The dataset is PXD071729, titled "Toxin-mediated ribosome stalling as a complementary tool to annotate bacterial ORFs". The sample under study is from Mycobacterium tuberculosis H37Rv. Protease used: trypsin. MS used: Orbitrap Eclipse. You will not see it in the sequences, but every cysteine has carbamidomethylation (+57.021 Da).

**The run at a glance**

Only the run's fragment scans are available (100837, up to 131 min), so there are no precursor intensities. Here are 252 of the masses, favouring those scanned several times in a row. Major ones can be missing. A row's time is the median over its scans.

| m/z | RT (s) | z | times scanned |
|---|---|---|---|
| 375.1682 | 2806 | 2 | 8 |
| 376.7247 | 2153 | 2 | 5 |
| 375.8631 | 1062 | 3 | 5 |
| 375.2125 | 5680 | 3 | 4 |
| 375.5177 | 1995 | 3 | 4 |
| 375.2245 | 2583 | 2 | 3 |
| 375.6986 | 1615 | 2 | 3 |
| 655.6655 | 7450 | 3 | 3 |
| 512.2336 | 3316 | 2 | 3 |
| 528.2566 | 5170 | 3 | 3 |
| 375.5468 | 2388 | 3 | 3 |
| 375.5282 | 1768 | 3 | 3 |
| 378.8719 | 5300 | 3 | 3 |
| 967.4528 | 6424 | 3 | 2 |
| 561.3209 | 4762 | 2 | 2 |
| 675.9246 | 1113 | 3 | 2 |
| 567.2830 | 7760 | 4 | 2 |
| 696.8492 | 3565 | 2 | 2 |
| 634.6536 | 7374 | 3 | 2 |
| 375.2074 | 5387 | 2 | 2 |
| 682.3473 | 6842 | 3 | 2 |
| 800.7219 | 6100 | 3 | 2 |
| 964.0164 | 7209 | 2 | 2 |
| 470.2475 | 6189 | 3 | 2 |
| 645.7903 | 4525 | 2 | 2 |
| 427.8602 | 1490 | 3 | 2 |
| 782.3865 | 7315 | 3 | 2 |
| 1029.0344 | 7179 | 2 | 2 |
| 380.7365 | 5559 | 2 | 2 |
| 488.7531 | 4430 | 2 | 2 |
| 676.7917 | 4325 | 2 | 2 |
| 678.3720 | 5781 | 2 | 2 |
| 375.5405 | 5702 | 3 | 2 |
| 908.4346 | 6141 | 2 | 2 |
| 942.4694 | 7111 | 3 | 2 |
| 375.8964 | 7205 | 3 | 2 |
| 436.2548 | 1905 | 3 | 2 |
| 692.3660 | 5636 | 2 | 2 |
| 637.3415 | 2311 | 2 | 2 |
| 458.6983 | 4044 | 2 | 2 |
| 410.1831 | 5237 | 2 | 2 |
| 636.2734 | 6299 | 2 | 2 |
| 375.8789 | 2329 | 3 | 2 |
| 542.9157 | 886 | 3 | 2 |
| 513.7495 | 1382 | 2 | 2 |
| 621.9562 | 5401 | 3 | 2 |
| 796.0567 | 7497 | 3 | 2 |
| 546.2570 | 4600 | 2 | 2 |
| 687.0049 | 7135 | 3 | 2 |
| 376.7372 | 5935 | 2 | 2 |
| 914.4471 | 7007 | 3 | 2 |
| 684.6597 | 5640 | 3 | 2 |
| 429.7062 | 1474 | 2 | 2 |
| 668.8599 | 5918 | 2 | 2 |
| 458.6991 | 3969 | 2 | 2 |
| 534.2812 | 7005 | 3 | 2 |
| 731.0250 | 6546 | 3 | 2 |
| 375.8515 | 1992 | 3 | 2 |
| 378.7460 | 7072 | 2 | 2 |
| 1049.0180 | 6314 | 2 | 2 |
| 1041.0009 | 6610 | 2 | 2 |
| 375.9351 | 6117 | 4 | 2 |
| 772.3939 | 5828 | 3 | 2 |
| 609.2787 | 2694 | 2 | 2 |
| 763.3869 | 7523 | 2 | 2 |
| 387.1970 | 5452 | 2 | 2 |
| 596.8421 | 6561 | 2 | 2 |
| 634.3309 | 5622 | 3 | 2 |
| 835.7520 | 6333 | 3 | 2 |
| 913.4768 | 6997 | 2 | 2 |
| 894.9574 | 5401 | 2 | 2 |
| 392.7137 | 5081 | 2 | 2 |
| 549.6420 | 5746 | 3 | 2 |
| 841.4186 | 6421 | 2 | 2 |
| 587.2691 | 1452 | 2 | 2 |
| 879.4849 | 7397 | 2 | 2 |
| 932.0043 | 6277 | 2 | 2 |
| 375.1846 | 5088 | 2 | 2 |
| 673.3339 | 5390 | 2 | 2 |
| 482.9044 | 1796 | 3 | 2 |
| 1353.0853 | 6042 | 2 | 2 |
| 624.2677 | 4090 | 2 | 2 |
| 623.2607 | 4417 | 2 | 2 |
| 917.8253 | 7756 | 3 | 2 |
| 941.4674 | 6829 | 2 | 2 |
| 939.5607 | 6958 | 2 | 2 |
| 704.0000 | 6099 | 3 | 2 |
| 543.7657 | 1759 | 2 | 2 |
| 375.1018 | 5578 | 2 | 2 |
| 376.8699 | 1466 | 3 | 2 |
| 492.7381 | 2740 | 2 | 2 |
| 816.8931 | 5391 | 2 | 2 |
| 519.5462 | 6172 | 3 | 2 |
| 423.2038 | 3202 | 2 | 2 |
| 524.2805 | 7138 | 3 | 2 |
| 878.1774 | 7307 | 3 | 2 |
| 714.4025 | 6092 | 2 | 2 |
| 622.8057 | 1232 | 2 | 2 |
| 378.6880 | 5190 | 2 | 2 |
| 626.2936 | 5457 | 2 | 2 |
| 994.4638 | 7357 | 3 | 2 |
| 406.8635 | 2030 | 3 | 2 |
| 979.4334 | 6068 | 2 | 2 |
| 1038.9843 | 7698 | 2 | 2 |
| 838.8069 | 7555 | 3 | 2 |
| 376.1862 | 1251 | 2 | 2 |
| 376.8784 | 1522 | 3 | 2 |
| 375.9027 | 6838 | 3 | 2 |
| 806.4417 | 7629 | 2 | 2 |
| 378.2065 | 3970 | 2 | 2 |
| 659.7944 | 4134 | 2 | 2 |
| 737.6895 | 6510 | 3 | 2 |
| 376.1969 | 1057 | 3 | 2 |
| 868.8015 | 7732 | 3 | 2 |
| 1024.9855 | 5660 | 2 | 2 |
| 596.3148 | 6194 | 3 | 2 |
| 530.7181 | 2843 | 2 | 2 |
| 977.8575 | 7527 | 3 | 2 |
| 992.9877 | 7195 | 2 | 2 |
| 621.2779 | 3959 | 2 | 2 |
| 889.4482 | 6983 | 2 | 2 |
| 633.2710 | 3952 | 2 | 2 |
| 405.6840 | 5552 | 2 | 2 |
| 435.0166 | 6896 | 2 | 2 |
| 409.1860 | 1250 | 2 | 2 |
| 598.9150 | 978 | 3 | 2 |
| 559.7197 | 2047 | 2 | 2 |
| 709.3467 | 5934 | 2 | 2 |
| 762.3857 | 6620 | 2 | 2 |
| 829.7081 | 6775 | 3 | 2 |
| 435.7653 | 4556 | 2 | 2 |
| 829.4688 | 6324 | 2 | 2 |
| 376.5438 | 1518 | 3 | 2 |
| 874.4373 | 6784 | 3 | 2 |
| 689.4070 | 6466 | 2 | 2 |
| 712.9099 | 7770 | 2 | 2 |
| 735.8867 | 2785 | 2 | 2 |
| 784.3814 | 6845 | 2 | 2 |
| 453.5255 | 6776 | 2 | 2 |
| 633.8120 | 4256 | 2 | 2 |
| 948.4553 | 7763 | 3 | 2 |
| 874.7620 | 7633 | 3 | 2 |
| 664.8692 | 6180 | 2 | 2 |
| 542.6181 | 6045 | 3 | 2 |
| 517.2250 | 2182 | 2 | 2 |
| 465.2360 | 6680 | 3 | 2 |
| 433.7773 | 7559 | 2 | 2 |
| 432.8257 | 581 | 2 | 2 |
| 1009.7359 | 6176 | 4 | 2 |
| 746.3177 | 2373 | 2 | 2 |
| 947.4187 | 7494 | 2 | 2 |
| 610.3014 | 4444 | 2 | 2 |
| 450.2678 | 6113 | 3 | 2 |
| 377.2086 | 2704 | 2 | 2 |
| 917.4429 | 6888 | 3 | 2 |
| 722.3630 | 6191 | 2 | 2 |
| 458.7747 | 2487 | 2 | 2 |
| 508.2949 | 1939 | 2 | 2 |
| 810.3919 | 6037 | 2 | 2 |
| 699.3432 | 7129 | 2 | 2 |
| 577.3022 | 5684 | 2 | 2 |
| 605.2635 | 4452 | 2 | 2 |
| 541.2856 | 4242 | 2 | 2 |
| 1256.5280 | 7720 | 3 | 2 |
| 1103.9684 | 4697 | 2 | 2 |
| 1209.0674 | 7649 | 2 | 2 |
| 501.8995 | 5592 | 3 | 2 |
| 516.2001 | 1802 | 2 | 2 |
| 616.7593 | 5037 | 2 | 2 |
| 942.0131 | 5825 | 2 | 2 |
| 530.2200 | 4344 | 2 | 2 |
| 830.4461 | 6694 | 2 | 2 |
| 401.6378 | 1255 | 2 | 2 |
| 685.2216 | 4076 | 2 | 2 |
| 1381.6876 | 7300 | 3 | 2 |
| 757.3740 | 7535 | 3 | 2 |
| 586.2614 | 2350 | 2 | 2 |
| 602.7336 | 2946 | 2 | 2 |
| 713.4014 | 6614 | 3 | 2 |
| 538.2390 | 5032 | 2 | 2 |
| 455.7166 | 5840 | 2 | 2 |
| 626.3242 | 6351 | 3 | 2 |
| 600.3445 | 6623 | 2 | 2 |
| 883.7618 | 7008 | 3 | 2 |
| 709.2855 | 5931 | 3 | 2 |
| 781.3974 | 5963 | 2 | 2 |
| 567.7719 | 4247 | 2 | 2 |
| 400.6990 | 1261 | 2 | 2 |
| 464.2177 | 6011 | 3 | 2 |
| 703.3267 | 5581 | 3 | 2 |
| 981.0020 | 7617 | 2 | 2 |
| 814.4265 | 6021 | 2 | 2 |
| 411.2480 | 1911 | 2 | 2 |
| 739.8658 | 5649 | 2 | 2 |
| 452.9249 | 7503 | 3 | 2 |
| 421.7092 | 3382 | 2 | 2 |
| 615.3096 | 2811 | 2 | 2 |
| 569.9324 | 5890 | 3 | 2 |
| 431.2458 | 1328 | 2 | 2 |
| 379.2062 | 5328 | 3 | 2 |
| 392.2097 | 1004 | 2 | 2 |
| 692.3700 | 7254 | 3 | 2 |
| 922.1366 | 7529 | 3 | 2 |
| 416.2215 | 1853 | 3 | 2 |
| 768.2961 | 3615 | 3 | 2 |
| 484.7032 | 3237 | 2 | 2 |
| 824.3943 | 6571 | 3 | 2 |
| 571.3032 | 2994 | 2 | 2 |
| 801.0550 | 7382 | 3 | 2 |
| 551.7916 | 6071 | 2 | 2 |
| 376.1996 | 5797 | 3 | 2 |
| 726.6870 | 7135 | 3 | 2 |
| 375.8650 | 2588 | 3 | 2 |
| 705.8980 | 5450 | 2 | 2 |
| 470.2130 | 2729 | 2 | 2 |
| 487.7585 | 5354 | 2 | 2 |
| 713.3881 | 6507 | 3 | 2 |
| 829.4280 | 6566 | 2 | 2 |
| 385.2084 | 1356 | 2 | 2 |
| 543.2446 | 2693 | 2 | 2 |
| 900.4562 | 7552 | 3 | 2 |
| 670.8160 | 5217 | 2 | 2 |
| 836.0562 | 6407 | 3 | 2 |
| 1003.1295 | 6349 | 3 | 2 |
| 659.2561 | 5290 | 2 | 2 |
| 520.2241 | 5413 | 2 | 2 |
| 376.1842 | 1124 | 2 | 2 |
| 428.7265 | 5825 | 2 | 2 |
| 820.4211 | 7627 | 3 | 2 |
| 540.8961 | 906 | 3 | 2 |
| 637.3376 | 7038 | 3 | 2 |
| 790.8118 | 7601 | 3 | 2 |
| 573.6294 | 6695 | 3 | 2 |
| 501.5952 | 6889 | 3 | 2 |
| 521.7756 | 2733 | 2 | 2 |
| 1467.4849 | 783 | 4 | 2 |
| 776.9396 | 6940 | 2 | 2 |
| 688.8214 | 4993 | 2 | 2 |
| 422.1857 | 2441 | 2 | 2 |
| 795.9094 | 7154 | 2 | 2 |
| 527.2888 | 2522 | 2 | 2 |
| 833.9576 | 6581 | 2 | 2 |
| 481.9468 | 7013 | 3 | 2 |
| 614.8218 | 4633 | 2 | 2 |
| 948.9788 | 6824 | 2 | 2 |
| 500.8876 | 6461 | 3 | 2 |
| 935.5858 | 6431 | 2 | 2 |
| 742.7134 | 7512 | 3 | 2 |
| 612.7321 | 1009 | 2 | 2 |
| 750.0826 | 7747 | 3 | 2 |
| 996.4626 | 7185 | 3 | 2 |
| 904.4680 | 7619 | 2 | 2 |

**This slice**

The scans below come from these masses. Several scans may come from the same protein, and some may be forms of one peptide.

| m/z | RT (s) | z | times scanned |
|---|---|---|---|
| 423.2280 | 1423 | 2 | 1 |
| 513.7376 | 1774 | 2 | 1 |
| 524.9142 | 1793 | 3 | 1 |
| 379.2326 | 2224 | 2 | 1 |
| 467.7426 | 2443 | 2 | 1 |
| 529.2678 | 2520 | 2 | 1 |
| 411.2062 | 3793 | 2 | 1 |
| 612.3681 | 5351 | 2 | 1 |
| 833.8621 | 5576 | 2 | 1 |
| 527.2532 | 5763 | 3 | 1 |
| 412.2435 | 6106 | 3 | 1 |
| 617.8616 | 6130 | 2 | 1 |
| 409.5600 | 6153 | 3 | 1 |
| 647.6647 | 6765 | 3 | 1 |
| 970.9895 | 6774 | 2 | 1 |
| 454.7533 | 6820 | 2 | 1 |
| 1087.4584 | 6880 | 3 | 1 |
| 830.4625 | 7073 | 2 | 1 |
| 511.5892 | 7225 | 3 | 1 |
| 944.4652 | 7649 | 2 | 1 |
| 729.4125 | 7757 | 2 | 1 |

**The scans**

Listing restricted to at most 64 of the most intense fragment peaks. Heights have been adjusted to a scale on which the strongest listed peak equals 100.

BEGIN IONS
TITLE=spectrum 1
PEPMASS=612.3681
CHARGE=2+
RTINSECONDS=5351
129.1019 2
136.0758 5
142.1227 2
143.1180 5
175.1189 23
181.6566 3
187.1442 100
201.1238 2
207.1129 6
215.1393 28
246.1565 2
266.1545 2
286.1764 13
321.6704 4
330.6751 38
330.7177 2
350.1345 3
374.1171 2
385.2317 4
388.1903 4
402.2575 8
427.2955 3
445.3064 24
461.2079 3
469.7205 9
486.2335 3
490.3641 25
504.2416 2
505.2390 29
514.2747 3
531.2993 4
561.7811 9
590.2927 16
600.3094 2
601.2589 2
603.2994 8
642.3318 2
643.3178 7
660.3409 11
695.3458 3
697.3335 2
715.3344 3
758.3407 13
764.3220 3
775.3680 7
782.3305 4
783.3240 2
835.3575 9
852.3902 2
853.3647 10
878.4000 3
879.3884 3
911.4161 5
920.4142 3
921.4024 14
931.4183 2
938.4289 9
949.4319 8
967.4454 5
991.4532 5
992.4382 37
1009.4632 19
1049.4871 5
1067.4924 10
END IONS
Likeliest peptide: no peptide assigned
A peptide near this m/z would explain some peaks: TIAYDEEARR (2+), giving y1 175.1189, b2 215.1393, b3 286.1764, y3 402.2575, y4 531.2993, y5 660.3409, y6 775.3680, y7 938.4289, y8 1009.4632, b9 1049.4871

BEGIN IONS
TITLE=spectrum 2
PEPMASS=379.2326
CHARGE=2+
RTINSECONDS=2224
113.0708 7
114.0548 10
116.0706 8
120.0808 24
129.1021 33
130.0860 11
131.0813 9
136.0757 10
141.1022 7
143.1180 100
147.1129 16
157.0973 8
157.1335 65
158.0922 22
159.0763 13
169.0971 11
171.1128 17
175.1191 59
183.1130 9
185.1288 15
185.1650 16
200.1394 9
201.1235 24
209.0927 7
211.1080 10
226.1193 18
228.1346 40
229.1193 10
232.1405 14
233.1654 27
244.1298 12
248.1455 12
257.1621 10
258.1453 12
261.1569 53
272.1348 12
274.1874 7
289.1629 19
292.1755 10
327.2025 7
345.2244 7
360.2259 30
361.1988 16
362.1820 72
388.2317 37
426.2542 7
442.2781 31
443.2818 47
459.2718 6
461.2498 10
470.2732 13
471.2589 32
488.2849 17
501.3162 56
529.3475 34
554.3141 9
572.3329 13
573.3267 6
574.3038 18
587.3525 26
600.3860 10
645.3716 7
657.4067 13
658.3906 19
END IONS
Likeliest peptide: GLVQVNK
Certainty: 85%
Competing matches: VEGVVVR, 10%
Different peptides fit this precursor.
Protein: Iron-sulfur cluster assembly SufBD family protein Rv1461 (Rv1461, P9WFP7)
Peaks accounted for (best match): y1-H2O 129.1021, y1-NH3 130.0860, a2 143.1180, y1 147.1129, b2 171.1128, y2-NH3 244.1298, y2 261.1569, internal VQV 327.2025, y3 360.2259, y4-H2O 470.2732, y4-NH3 471.2589, y4 488.2849, y5 587.3525
Looks chimeric with: TGVLVGGR (2+), giving b2 159.0763, y1 175.1191, y2 232.1405, b3 258.1453, y3 289.1629, y4 388.2317, y5 501.3162, y6 600.3860, y7 657.4067

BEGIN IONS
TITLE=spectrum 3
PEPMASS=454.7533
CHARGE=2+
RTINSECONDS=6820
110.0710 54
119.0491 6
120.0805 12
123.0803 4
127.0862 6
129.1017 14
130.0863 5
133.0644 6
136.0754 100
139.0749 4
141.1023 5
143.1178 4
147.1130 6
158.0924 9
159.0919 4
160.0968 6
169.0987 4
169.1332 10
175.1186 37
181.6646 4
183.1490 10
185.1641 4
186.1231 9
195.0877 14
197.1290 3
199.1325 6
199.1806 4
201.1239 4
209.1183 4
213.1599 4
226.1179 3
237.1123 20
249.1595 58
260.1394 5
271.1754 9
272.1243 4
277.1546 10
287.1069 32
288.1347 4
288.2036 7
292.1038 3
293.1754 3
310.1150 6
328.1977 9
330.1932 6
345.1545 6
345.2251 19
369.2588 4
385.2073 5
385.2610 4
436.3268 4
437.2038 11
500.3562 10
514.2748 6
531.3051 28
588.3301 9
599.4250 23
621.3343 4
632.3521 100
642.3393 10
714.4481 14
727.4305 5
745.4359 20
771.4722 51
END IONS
Likeliest peptide: YLTWGLR
Certainty: 99%
Competing matches: none
Protein: Conserved protein (Rv0157A, I6WXK8)
Peaks accounted for: Y immonium 136.0754, y1-NH3 158.0924, W immonium 159.0919, y1 175.1186, a2 249.1595, internal TW-CO 260.1394, y2-NH3 271.1754, b2 277.1546, internal TW 288.1347, y2 288.2036, y3-NH3 328.1977, internal TWG 345.1545, y3 345.2251, y4-NH3 514.2748, y4 531.3051, y5 632.3521, y6-H2O 727.4305, y6 745.4359
Looks chimeric with: HGDVLVIR (2+), giving b2 195.0877, b3 310.1150, y4 500.3562, y5 599.4250, b6 621.3343, y6 714.4481, y7 771.4722

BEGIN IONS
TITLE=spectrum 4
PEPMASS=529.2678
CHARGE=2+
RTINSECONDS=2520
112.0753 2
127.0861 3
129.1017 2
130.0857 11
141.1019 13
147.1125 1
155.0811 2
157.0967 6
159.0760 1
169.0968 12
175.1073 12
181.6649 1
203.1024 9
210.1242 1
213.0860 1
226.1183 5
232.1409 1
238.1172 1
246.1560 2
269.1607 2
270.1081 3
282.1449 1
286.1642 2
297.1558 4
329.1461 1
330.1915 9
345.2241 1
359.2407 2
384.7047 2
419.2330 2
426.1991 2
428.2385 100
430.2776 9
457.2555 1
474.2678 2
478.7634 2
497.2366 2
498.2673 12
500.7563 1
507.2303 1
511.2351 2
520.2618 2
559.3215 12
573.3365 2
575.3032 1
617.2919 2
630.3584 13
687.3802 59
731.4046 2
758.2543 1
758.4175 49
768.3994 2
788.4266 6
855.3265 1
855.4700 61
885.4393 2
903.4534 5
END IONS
Likeliest peptide: GPDGTGVEIGR
Certainty: 90%
Competing matches: none
Protein: Cobyric acid synthase (cobQ, P9WP95)
Peaks accounted for: a2 127.0861, b2 155.0811, y2 232.1409, b3 270.1081, y3 345.2241, y4 474.2678, y10 2+ 500.7563, parent-H2O 2+ 520.2618, y5 573.3365, y6 630.3584, y7 731.4046, y8 788.4266, y9-H2O 885.4393, y9 903.4534

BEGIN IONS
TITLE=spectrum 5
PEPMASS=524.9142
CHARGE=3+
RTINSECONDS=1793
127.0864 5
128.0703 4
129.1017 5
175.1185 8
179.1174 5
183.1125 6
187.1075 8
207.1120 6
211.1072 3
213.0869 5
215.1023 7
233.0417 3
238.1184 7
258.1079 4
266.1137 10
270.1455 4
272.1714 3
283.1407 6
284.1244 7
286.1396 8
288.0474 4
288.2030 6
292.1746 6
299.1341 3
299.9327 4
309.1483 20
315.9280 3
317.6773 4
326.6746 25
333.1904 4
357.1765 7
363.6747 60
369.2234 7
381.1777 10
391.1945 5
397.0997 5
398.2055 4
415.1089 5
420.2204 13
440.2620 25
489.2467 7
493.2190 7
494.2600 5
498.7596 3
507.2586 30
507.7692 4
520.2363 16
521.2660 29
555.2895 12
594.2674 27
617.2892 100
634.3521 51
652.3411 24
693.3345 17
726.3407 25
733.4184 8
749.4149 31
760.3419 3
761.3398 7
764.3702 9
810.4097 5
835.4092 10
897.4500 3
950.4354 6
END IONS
Likeliest peptide: SSANTNTSSAPDAPPR
Certainty: 90%
Competing matches: none
Protein: HTH-type transcriptional repressor KstR (kstR, P96856)
Peaks accounted for: y1 175.1185, y2 272.1714, y6 2+ 326.6746, y3 369.2234, y4 440.2620, y5 555.2895, y6 652.3411, y8 810.4097, y9 897.4500
Looks chimeric with: VDAAVTGCTR (2+), giving b2 215.1023, b3 286.1396, b4 357.1765, y4 493.2190, y5 594.2674, y6 693.3345, y7 764.3702, y8 835.4092, y9 950.4354

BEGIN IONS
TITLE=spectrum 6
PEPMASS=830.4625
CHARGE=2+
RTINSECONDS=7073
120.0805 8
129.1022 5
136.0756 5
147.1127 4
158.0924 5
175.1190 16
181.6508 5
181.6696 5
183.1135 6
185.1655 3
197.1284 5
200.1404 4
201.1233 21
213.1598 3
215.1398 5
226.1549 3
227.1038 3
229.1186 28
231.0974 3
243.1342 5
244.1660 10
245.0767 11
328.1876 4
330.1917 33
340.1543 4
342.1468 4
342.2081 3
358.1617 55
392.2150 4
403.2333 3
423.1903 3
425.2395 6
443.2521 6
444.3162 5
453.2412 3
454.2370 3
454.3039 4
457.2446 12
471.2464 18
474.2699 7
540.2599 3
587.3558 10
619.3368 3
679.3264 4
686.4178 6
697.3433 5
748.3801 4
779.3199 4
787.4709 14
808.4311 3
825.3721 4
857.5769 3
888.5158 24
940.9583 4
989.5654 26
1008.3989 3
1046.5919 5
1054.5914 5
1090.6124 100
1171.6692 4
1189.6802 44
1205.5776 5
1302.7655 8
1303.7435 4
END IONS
Likeliest peptide: LDELVTTTTVLALDR
Certainty: 99%
Competing matches: none
Protein: Type II toxin-antitoxin system VapB family antitoxin (Rv2375, O05823)
Peaks accounted for: y1-NH3 158.0924, y1 175.1190, internal LV-CO 185.1655, a2 201.1233, internal LV 213.1598, internal EL-CO 215.1398, b2 229.1186, internal EL 243.1342, internal DE 245.0767, b3-H2O 340.1543, b3 358.1617, y3 403.2333, a4 443.2521, y4-NH3 457.2446, b4 471.2464, y4 474.2699, y5 587.3558, y6 686.4178, y7 787.4709, y8 888.5158, y9 989.5654, y10 1090.6124, y11-H2O 1171.6692, y11 1189.6802, y12 1302.7655

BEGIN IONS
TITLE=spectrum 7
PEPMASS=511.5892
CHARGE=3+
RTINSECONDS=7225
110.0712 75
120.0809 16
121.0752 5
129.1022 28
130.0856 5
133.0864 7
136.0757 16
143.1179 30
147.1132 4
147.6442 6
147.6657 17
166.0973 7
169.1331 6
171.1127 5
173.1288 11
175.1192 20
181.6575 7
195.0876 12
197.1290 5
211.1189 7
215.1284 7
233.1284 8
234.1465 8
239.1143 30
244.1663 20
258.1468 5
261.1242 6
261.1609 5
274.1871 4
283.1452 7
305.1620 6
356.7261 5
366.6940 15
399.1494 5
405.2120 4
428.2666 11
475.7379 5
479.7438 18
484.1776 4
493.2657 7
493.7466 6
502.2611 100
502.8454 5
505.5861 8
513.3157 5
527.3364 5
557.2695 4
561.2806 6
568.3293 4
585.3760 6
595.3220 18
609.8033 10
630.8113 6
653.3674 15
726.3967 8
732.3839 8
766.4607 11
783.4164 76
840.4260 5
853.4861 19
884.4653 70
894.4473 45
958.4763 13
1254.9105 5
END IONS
Likeliest peptide: EGKPYPEHGLSYR
Certainty: 99%
Competing matches: none
Protein: Type II toxin-antitoxin system VapB family antitoxin (Rv2375, O05823)
Peaks accounted for: H immonium 110.0712, Y immonium 136.0757, y1 175.1192, internal GLS 258.1468, y6 2+ 366.6940, y8 2+ 479.7438, parent-H2O 3+ 505.5861, b5-H2O 557.2695, y9 2+ 561.2806, y5 595.3220, y10 2+ 609.8033, y6 732.3839, y8 958.4763
Looks chimeric with: HTGGTFVFR (2+), giving b2 239.1143, y4 568.3293, y6 726.3967, y7 783.4164, y8 884.4653

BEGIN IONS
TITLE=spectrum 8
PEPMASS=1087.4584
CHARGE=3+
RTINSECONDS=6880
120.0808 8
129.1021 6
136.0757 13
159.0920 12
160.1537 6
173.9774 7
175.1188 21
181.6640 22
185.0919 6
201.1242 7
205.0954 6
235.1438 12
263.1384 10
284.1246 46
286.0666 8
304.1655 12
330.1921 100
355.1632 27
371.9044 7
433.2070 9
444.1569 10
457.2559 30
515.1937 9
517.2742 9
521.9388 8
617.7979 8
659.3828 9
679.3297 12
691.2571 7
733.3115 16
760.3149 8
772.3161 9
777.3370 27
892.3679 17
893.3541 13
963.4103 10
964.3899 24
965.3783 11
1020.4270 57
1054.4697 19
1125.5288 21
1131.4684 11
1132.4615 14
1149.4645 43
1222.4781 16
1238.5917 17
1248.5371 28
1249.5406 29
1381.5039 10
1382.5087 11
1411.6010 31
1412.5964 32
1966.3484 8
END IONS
Likeliest peptide: CIGCELCAWACPADAIYVEGADNTEEER selected as M+1
Certainty: 90%
Competing matches: none
Protein: NADH-quinone oxidoreductase subunit I (nuoI, P9WJG9)
Peaks accounted for: Y immonium 136.0757, W immonium 159.0920, y1 175.1188, internal PAD 284.1246, y2 304.1655, internal PADA 355.1632, y3 433.2070, internal CPAD 444.1569, b6 733.3115, y6-NH3 760.3149, y6 777.3370, y7 892.3679, y8 963.4103, y9 1020.4270, y10-H2O 1131.4684, y10-NH3 1132.4615, y10 1149.4645, y11 1248.5371, y11 iso1 1249.5406, b11 1381.5039, b11 iso1 1382.5087, y12 1411.6010, y12 iso1 1412.5964

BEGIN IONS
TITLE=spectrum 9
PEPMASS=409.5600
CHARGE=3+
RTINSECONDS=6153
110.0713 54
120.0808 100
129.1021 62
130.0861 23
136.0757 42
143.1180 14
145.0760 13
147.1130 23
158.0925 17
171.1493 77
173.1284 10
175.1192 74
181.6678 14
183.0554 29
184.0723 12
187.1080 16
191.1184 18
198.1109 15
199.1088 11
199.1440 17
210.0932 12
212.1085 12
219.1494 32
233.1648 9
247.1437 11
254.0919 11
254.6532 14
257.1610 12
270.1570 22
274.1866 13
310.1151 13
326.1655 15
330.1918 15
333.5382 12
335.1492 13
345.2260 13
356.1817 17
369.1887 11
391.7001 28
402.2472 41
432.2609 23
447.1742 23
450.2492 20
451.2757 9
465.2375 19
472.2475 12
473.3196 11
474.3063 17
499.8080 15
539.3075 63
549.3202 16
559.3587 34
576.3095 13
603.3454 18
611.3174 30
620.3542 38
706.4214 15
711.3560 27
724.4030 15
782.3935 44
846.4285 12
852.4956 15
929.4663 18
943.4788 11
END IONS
Likeliest peptide: VVVFAGDHGVAR
Certainty: 98%
Competing matches: none
Protein: Nicotinate-nucleotide--dimethylbenzimidazole phosphoribosyltransferase (cobT, P9WP85)
Peaks accounted for: H immonium 110.0713, F immonium 120.0808, y1-NH3 158.0925, a2 171.1493, y1 175.1192, b2 199.1440, internal VF-CO 219.1494, internal VF 247.1437, y5 2+ 270.1570, internal GDH 310.1151, y3 345.2260, y7 2+ 356.1817, y8 2+ 391.7001, y4 402.2472, y9 2+ 465.2375, y5 539.3075, y7 711.3560, y8 782.3935, y9 929.4663

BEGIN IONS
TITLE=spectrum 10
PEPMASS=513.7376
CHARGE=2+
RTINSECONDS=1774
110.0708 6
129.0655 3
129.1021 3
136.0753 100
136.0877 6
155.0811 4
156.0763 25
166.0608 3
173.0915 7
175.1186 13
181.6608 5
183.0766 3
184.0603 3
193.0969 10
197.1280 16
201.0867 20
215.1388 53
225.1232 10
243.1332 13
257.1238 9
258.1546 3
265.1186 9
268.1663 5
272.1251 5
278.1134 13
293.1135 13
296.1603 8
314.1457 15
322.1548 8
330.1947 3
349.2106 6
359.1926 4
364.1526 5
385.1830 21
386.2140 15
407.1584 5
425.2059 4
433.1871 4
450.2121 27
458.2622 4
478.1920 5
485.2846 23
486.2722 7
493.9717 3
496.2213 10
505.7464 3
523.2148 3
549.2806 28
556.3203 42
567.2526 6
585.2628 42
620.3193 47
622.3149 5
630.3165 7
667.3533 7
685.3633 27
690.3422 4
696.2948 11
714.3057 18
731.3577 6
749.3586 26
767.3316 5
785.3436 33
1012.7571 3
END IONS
Likeliest peptide: GGYEAVQM(+15.99)R
Certainty: 99%
Competing matches: none
Protein: HTH-type transcriptional repressor KstR (kstR, P96856)
Peaks accounted for: Y immonium 136.0753, y1 175.1186, y2-CH4SO 258.1546, b3 278.1134, y2 322.1548, internal YEA 364.1526, y3-CH4SO 386.2140, b4 407.1584, y3-NH3 433.1871, y3 450.2121, b5 478.1920, y4-CH4SO 485.2846, y4 549.2806, y5-CH4SO 556.3203, y5 620.3193, y6-CH4SO 685.3633, y6 749.3586
Looks chimeric with: ELAEAEAGTH (2+), giving y1 156.0763, b2 243.1332, y2 257.1238, y3 314.1457, y4 385.1830, y6 585.2628, y7 714.3057, y8 785.3436

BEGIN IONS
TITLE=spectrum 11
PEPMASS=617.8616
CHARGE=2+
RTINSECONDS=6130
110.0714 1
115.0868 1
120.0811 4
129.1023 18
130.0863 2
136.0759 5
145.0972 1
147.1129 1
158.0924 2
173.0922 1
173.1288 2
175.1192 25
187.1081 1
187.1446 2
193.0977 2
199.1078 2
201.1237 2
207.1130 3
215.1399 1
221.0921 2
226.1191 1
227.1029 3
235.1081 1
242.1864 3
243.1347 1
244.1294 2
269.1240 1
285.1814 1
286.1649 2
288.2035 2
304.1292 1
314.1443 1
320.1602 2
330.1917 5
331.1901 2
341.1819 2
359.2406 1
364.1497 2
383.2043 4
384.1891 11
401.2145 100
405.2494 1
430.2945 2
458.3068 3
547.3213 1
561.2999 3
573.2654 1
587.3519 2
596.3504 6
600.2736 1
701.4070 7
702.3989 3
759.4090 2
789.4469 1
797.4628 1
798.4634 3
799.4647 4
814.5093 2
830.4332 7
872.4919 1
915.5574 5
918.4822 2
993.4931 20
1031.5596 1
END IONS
Likeliest peptide: YGVTLTVRPTK
Certainty: 90%
Competing matches: none
Protein: Uncharacterized protein Rv1546 (Rv1546, P9WLU7)
Peaks accounted for: y1-H2O 129.1023, y1-NH3 130.0863, Y immonium 136.0759, y1 147.1129, a2 193.0977, b2 221.0921, b3 320.1602, y7 814.5093, b8-H2O 872.4919, y8 915.5574

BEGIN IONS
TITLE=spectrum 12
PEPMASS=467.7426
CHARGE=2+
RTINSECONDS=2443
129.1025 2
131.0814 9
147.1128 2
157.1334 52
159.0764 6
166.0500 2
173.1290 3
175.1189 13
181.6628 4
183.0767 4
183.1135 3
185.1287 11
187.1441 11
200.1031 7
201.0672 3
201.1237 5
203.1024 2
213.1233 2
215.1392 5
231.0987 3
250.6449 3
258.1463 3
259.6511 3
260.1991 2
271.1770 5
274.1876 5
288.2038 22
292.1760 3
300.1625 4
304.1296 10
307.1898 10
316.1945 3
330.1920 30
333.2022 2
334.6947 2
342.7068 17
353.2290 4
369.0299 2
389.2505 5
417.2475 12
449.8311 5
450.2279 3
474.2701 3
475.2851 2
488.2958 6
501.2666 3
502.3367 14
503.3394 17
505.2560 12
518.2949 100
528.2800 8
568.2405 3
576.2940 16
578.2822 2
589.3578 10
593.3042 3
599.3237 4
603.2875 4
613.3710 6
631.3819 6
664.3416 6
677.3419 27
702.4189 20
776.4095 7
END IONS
Likeliest peptide: SAVTAGLCR
Certainty: 80%
Competing matches: none
Protein: Cobyric acid synthase (cobQ, P9WP95), if the peptide is right
Peaks accounted for: a2 131.0814, b2 159.0764, y1 175.1189, b3 258.1463, y4 505.2560, y5 576.2940, y6 677.3419, y7 776.4095

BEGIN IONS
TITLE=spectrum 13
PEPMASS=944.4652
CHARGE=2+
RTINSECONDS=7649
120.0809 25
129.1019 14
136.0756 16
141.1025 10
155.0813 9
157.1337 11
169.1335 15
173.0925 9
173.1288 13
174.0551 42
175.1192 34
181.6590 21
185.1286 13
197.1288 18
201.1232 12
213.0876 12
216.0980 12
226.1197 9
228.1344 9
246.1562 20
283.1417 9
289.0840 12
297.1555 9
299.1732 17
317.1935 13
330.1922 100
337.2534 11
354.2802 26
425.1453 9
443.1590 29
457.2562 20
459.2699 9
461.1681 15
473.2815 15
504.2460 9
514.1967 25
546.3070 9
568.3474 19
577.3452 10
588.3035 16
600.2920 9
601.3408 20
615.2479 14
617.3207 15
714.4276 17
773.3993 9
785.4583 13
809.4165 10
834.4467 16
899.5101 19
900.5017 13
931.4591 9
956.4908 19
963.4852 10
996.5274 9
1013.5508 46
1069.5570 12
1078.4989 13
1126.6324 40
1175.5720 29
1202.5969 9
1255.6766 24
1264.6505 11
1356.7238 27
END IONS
Likeliest peptide: (+42.01)-MIGFAPVSTPDAAAEAAAR
Certainty: 90%
Competing matches: none
Protein: Nicotinate-nucleotide--dimethylbenzimidazole phosphoribosyltransferase (cobT, P9WP85)
Peaks accounted for: F immonium 120.0809, y1 175.1192, y2 246.1562, y3 317.1935

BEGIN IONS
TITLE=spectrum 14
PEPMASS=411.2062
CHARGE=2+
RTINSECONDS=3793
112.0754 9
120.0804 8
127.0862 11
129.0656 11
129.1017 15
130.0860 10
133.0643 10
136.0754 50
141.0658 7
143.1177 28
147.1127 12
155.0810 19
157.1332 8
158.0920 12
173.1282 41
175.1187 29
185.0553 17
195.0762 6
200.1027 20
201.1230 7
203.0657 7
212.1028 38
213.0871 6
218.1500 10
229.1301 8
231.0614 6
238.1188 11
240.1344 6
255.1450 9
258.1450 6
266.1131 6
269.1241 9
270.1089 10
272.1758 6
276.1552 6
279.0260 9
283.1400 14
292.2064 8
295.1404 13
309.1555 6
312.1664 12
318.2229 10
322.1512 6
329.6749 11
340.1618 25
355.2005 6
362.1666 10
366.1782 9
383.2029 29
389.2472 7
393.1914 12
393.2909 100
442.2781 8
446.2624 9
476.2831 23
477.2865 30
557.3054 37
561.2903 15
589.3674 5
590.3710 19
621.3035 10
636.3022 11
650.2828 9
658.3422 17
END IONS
Likeliest peptide: YPDGLEK
Certainty: 90%
Competing matches: none
Protein: NADH-quinone oxidoreductase subunit I (nuoI, P9WJG9)
Peaks accounted for: y1-H2O 129.1017, y1-NH3 130.0860, Y immonium 136.0754, y1 147.1127, y2-H2O 258.1450, y2 276.1552, y6 2+ 329.6749, y4 446.2624, y5 561.2903, y6 658.3422

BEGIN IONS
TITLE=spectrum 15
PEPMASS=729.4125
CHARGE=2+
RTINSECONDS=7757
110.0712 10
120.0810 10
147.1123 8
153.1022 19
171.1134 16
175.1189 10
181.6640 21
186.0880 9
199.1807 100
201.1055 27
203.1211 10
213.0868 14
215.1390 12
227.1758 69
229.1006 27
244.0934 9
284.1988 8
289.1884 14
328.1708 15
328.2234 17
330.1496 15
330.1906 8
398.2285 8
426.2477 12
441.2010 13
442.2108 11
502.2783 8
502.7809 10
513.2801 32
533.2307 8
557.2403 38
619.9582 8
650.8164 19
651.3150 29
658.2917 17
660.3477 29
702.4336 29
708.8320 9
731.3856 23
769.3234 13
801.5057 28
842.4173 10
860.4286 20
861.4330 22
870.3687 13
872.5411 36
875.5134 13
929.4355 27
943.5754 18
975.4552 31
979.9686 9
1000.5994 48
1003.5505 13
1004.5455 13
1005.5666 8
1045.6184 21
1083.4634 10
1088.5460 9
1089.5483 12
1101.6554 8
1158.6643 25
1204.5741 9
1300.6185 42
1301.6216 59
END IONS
Likeliest peptide: LGEGTGAAVALMVLR
Certainty: 99%
Competing matches: none
Protein: Nicotinate-nucleotide--dimethylbenzimidazole phosphoribosyltransferase (cobT, P9WP85)
Peaks accounted for: b2-H2O 153.1022, b2 171.1134, y1 175.1189, y6 702.4336, y7 801.5057, y8 872.5411, y9 943.5754, y10 1000.5994, y11 1101.6554, y12 1158.6643
Looks chimeric with: LLTPMVNDPDLDEAFSHAAK (3+), giving y1 147.1123, b2 227.1758, y3 289.1884, b3 328.2234, y4 426.2477, y5 513.2801, y6 660.3477, y7 731.3856, y8 860.4286, y9 975.4552, y10 1088.5460, y12 1300.6185

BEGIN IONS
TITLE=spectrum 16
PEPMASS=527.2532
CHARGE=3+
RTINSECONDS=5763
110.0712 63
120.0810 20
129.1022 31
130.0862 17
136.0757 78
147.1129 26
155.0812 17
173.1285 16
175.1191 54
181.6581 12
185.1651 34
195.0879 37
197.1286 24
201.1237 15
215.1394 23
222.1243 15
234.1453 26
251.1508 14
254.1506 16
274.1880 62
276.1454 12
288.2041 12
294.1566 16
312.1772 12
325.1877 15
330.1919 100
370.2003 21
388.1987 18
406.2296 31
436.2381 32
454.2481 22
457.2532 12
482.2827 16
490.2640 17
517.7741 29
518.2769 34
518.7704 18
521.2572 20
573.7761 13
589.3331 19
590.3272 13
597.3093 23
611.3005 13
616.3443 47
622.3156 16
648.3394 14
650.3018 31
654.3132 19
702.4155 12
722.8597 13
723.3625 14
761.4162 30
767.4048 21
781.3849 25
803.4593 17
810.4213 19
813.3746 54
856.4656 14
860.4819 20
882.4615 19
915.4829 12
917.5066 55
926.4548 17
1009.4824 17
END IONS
Likeliest peptide: AGQLHM(+15.99)IYEDTASK
Certainty: 99%
Competing matches: none
Protein: ESAT-6-like protein EsxC (esxC, P9WNI1)
Peaks accounted for: H immonium 110.0712, y1-H2O 129.1022, y1-NH3 130.0862, Y immonium 136.0757, y1 147.1129, y2 234.1453, y4 406.2296, y5 521.2572, y6 650.3018, b6 654.3132, y7 813.3746, y8 926.4548, y9-CH4SO 1009.4824

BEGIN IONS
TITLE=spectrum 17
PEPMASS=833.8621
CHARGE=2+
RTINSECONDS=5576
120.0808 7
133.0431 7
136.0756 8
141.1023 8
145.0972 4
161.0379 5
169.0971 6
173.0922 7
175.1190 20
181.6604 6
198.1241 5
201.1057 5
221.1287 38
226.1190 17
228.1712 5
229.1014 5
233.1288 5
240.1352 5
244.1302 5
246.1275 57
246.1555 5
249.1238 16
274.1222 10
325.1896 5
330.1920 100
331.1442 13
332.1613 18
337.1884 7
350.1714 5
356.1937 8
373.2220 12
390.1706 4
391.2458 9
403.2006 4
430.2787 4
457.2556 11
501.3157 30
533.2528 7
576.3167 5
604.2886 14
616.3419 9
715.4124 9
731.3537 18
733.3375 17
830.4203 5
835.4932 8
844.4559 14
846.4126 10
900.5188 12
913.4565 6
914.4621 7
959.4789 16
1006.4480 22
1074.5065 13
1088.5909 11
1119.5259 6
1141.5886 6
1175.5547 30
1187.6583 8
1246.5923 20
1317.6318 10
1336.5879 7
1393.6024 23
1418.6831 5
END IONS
Likeliest peptide: CIGCGLCIEACPTR
Certainty: 99%
Competing matches: none
Protein: NADH-quinone oxidoreductase subunit I (nuoI, P9WJG9)
Peaks accounted for: a1 133.0431, y1 175.1190, a2 246.1275, b2 274.1222, b3 331.1442, y3-NH3 356.1937, y3 373.2220, y4 533.2528, y5 604.2886, y6 733.3375, y7 846.4126, y8 1006.4480, y9 1119.5259, y11 1336.5879, y12 1393.6024

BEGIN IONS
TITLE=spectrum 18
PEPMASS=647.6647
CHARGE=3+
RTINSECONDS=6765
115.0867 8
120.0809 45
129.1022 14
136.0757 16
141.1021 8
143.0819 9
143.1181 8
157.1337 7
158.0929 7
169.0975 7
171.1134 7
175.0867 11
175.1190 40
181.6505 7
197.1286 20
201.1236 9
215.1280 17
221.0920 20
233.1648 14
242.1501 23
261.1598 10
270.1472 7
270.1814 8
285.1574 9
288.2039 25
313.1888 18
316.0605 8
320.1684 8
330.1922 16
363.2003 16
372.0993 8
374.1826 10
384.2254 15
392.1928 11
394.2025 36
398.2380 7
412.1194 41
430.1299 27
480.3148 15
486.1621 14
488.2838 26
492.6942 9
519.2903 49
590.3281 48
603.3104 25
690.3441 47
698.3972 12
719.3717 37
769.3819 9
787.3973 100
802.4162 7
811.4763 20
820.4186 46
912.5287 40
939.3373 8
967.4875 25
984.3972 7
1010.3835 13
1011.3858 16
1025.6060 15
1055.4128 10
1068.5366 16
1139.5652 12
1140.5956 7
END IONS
Likeliest peptide: AAVAALSSMATFTEAGVSTR
Certainty: 99%
Competing matches: none
Protein: Nicotinate-nucleotide--dimethylbenzimidazole phosphoribosyltransferase (cobT, P9WP85)
Peaks accounted for: a2 115.0867, F immonium 120.0809, b2 143.0819, y1-NH3 158.0929, y1 175.1190, b3 242.1501, b4 313.1888, y3 363.2003, b5 384.2254, y5 519.2903, y6 590.3281, y7 719.3717, b9 802.4162, y8 820.4186, y9 967.4875, y10 1068.5366, y11 1139.5652

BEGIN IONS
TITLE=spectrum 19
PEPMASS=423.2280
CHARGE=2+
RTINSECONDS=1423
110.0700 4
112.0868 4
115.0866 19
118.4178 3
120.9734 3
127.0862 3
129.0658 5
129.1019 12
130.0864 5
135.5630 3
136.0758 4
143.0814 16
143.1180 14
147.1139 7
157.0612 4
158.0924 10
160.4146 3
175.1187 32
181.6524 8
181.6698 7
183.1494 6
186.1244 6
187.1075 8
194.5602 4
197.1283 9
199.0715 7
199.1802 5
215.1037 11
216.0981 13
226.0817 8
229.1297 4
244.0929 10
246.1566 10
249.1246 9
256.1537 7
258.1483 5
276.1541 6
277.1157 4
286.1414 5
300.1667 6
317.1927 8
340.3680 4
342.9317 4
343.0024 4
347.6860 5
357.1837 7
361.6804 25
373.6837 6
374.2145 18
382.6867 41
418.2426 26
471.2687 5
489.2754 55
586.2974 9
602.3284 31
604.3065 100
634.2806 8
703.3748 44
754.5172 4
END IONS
Likeliest peptide: AAVDATAAR
Certainty: 99%
Competing matches: none
Protein: Probable conserved lipoprotein LpqO (lpqO, I6X9E2)
Peaks accounted for: R-NH3 immonium 112.0868, a2 115.0866, b2 143.0814, y1-NH3 158.0924, y1 175.1187, internal VD-CO 187.1075, internal VD 215.1037, y2-NH3 229.1297, y2 246.1566, internal AVD 286.1414, y3-NH3 300.1667, y3 317.1927, b4 357.1837, y4 418.2426, y5-H2O 471.2687, y5 489.2754, y6-H2O 586.2974, y6 604.3065, y7 703.3748

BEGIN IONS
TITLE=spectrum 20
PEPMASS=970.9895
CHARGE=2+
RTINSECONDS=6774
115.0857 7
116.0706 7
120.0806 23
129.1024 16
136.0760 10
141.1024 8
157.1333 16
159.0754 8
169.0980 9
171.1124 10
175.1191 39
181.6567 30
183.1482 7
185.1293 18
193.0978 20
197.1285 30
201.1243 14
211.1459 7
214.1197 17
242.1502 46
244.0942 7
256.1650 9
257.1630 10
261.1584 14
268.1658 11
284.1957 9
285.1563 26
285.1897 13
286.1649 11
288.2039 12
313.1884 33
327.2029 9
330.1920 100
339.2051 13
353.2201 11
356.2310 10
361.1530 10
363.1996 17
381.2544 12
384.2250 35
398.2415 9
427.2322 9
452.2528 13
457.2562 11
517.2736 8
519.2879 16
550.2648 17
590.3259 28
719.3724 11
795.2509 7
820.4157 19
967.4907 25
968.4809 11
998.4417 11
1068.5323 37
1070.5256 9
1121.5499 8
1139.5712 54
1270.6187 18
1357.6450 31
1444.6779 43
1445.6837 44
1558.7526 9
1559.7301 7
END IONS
The same neutral mass as scan 18, in a different charge state and at about the same time. Recurring here: scan 18's y3, y5, y6, y7, y8, y9, y10 and y11.
Likeliest peptide: AAVAALSSMATFTEAGVSTR
Certainty: 99%
Competing matches: none
Protein: Nicotinate-nucleotide--dimethylbenzimidazole phosphoribosyltransferase (cobT, P9WP85)
Peaks accounted for: a2 115.0857, F immonium 120.0806, internal AL-CO 157.1333, internal AV 171.1124, y1 175.1191, internal AL 185.1293, internal LS 201.1243, b3 242.1502, internal AAL 256.1650, b4 313.1884, a5 356.2310, y3 363.1996, b5 384.2250, y5 519.2879, y6 590.3259, y7 719.3724, y8 820.4157, y9 967.4907, y10 1068.5323, y11 1139.5712, y12 1270.6187, y13 1357.6450, y14 1444.6779, y14 iso1 1445.6837

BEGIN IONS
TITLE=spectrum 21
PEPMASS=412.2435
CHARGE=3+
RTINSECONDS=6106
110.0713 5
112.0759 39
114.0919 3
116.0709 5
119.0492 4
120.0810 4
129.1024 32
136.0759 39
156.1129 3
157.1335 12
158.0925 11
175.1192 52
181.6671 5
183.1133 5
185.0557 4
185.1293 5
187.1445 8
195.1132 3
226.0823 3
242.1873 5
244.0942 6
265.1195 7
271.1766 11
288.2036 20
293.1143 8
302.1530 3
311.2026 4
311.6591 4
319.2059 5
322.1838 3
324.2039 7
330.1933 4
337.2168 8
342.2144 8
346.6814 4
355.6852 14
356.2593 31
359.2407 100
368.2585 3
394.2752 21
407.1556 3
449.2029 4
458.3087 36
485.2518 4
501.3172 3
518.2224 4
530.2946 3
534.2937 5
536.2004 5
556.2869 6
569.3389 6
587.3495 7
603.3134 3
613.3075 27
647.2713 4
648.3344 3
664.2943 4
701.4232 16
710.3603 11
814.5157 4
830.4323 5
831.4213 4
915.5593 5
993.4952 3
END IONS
Likeliest peptide: YGVTLTVRPTK
Certainty: 70%
Competing matches: none
Protein: Uncharacterized protein Rv1546 (Rv1546, P9WLU7), if the peptide is right
Peaks accounted for: y2-NH3 2+ 116.0709, y1-H2O 129.1024, Y immonium 136.0759, b3-H2O 302.1530, y6-H2O 2+ 342.2144, y4 501.3172, b5 534.2937, y6 701.4232, y7 814.5157, y8 915.5593

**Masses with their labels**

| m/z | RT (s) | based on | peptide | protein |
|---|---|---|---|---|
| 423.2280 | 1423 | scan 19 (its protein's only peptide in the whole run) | AAVDATAAR | lpqO (rests on one peptide) |
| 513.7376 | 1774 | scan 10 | GGYEAVQM(+15.99)R | kstR |
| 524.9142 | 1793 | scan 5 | SSANTNTSSAPDAPPR | kstR |
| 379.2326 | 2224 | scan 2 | GLVQVNK | Rv1461 |
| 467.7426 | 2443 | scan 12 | SAVTAGLCR (uncertain) | cobQ, if the peptide is right |
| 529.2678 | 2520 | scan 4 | GPDGTGVEIGR | cobQ |
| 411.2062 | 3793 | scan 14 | YPDGLEK | nuoI |
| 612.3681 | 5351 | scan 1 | no label | - |
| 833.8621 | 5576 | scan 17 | CIGCGLCIEACPTR | nuoI |
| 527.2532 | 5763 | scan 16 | AGQLHM(+15.99)IYEDTASK | esxC |
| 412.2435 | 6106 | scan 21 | YGVTLTVRPTK (uncertain) | Rv1546, if the peptide is right |
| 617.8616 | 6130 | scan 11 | YGVTLTVRPTK | Rv1546 |
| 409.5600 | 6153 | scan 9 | VVVFAGDHGVAR | cobT |
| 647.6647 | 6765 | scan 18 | AAVAALSSMATFTEAGVSTR | cobT |
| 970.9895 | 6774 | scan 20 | AAVAALSSMATFTEAGVSTR | cobT |
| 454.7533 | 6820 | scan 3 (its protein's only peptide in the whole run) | YLTWGLR | Conserved protein (I6WXK8) (rests on one peptide) |
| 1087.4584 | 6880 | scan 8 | CIGCELCAWACPADAIYVEGADNTEEER selected as M+1 | nuoI |
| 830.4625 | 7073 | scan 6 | LDELVTTTTVLALDR | Type II toxin-antitoxin system VapB family antitoxin (O05823) |
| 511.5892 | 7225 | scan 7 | EGKPYPEHGLSYR | Type II toxin-antitoxin system VapB family antitoxin (O05823) |
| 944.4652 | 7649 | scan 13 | (+42.01)-MIGFAPVSTPDAAAEAAAR | cobT |
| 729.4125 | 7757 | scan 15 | LGEGTGAAVALMVLR | cobT |

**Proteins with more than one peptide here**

- Scans 5 and 10: 2 peptides of HTH-type transcriptional repressor KstR (kstR, P96856). These scans cover residues 2-17 and 53-61 of its 220 residues.
- Scans 6 and 7: 2 peptides of Type II toxin-antitoxin system VapB family antitoxin (Rv2375, O05823). These scans cover residues 8-20 and 32-46 of its 105 residues.
- Scans 8, 14 and 17: 3 peptides of NADH-quinone oxidoreductase subunit I (nuoI, P9WJG9). These scans cover residues 74-108 and 126-139 of its 211 residues.
- Scans 9, 13, 15, 18 and 20: 4 peptides of Nicotinate-nucleotide--dimethylbenzimidazole phosphoribosyltransferase (cobT, P9WP85). These scans cover residues 1-19, 59-70 and 312-346 of its 361 residues.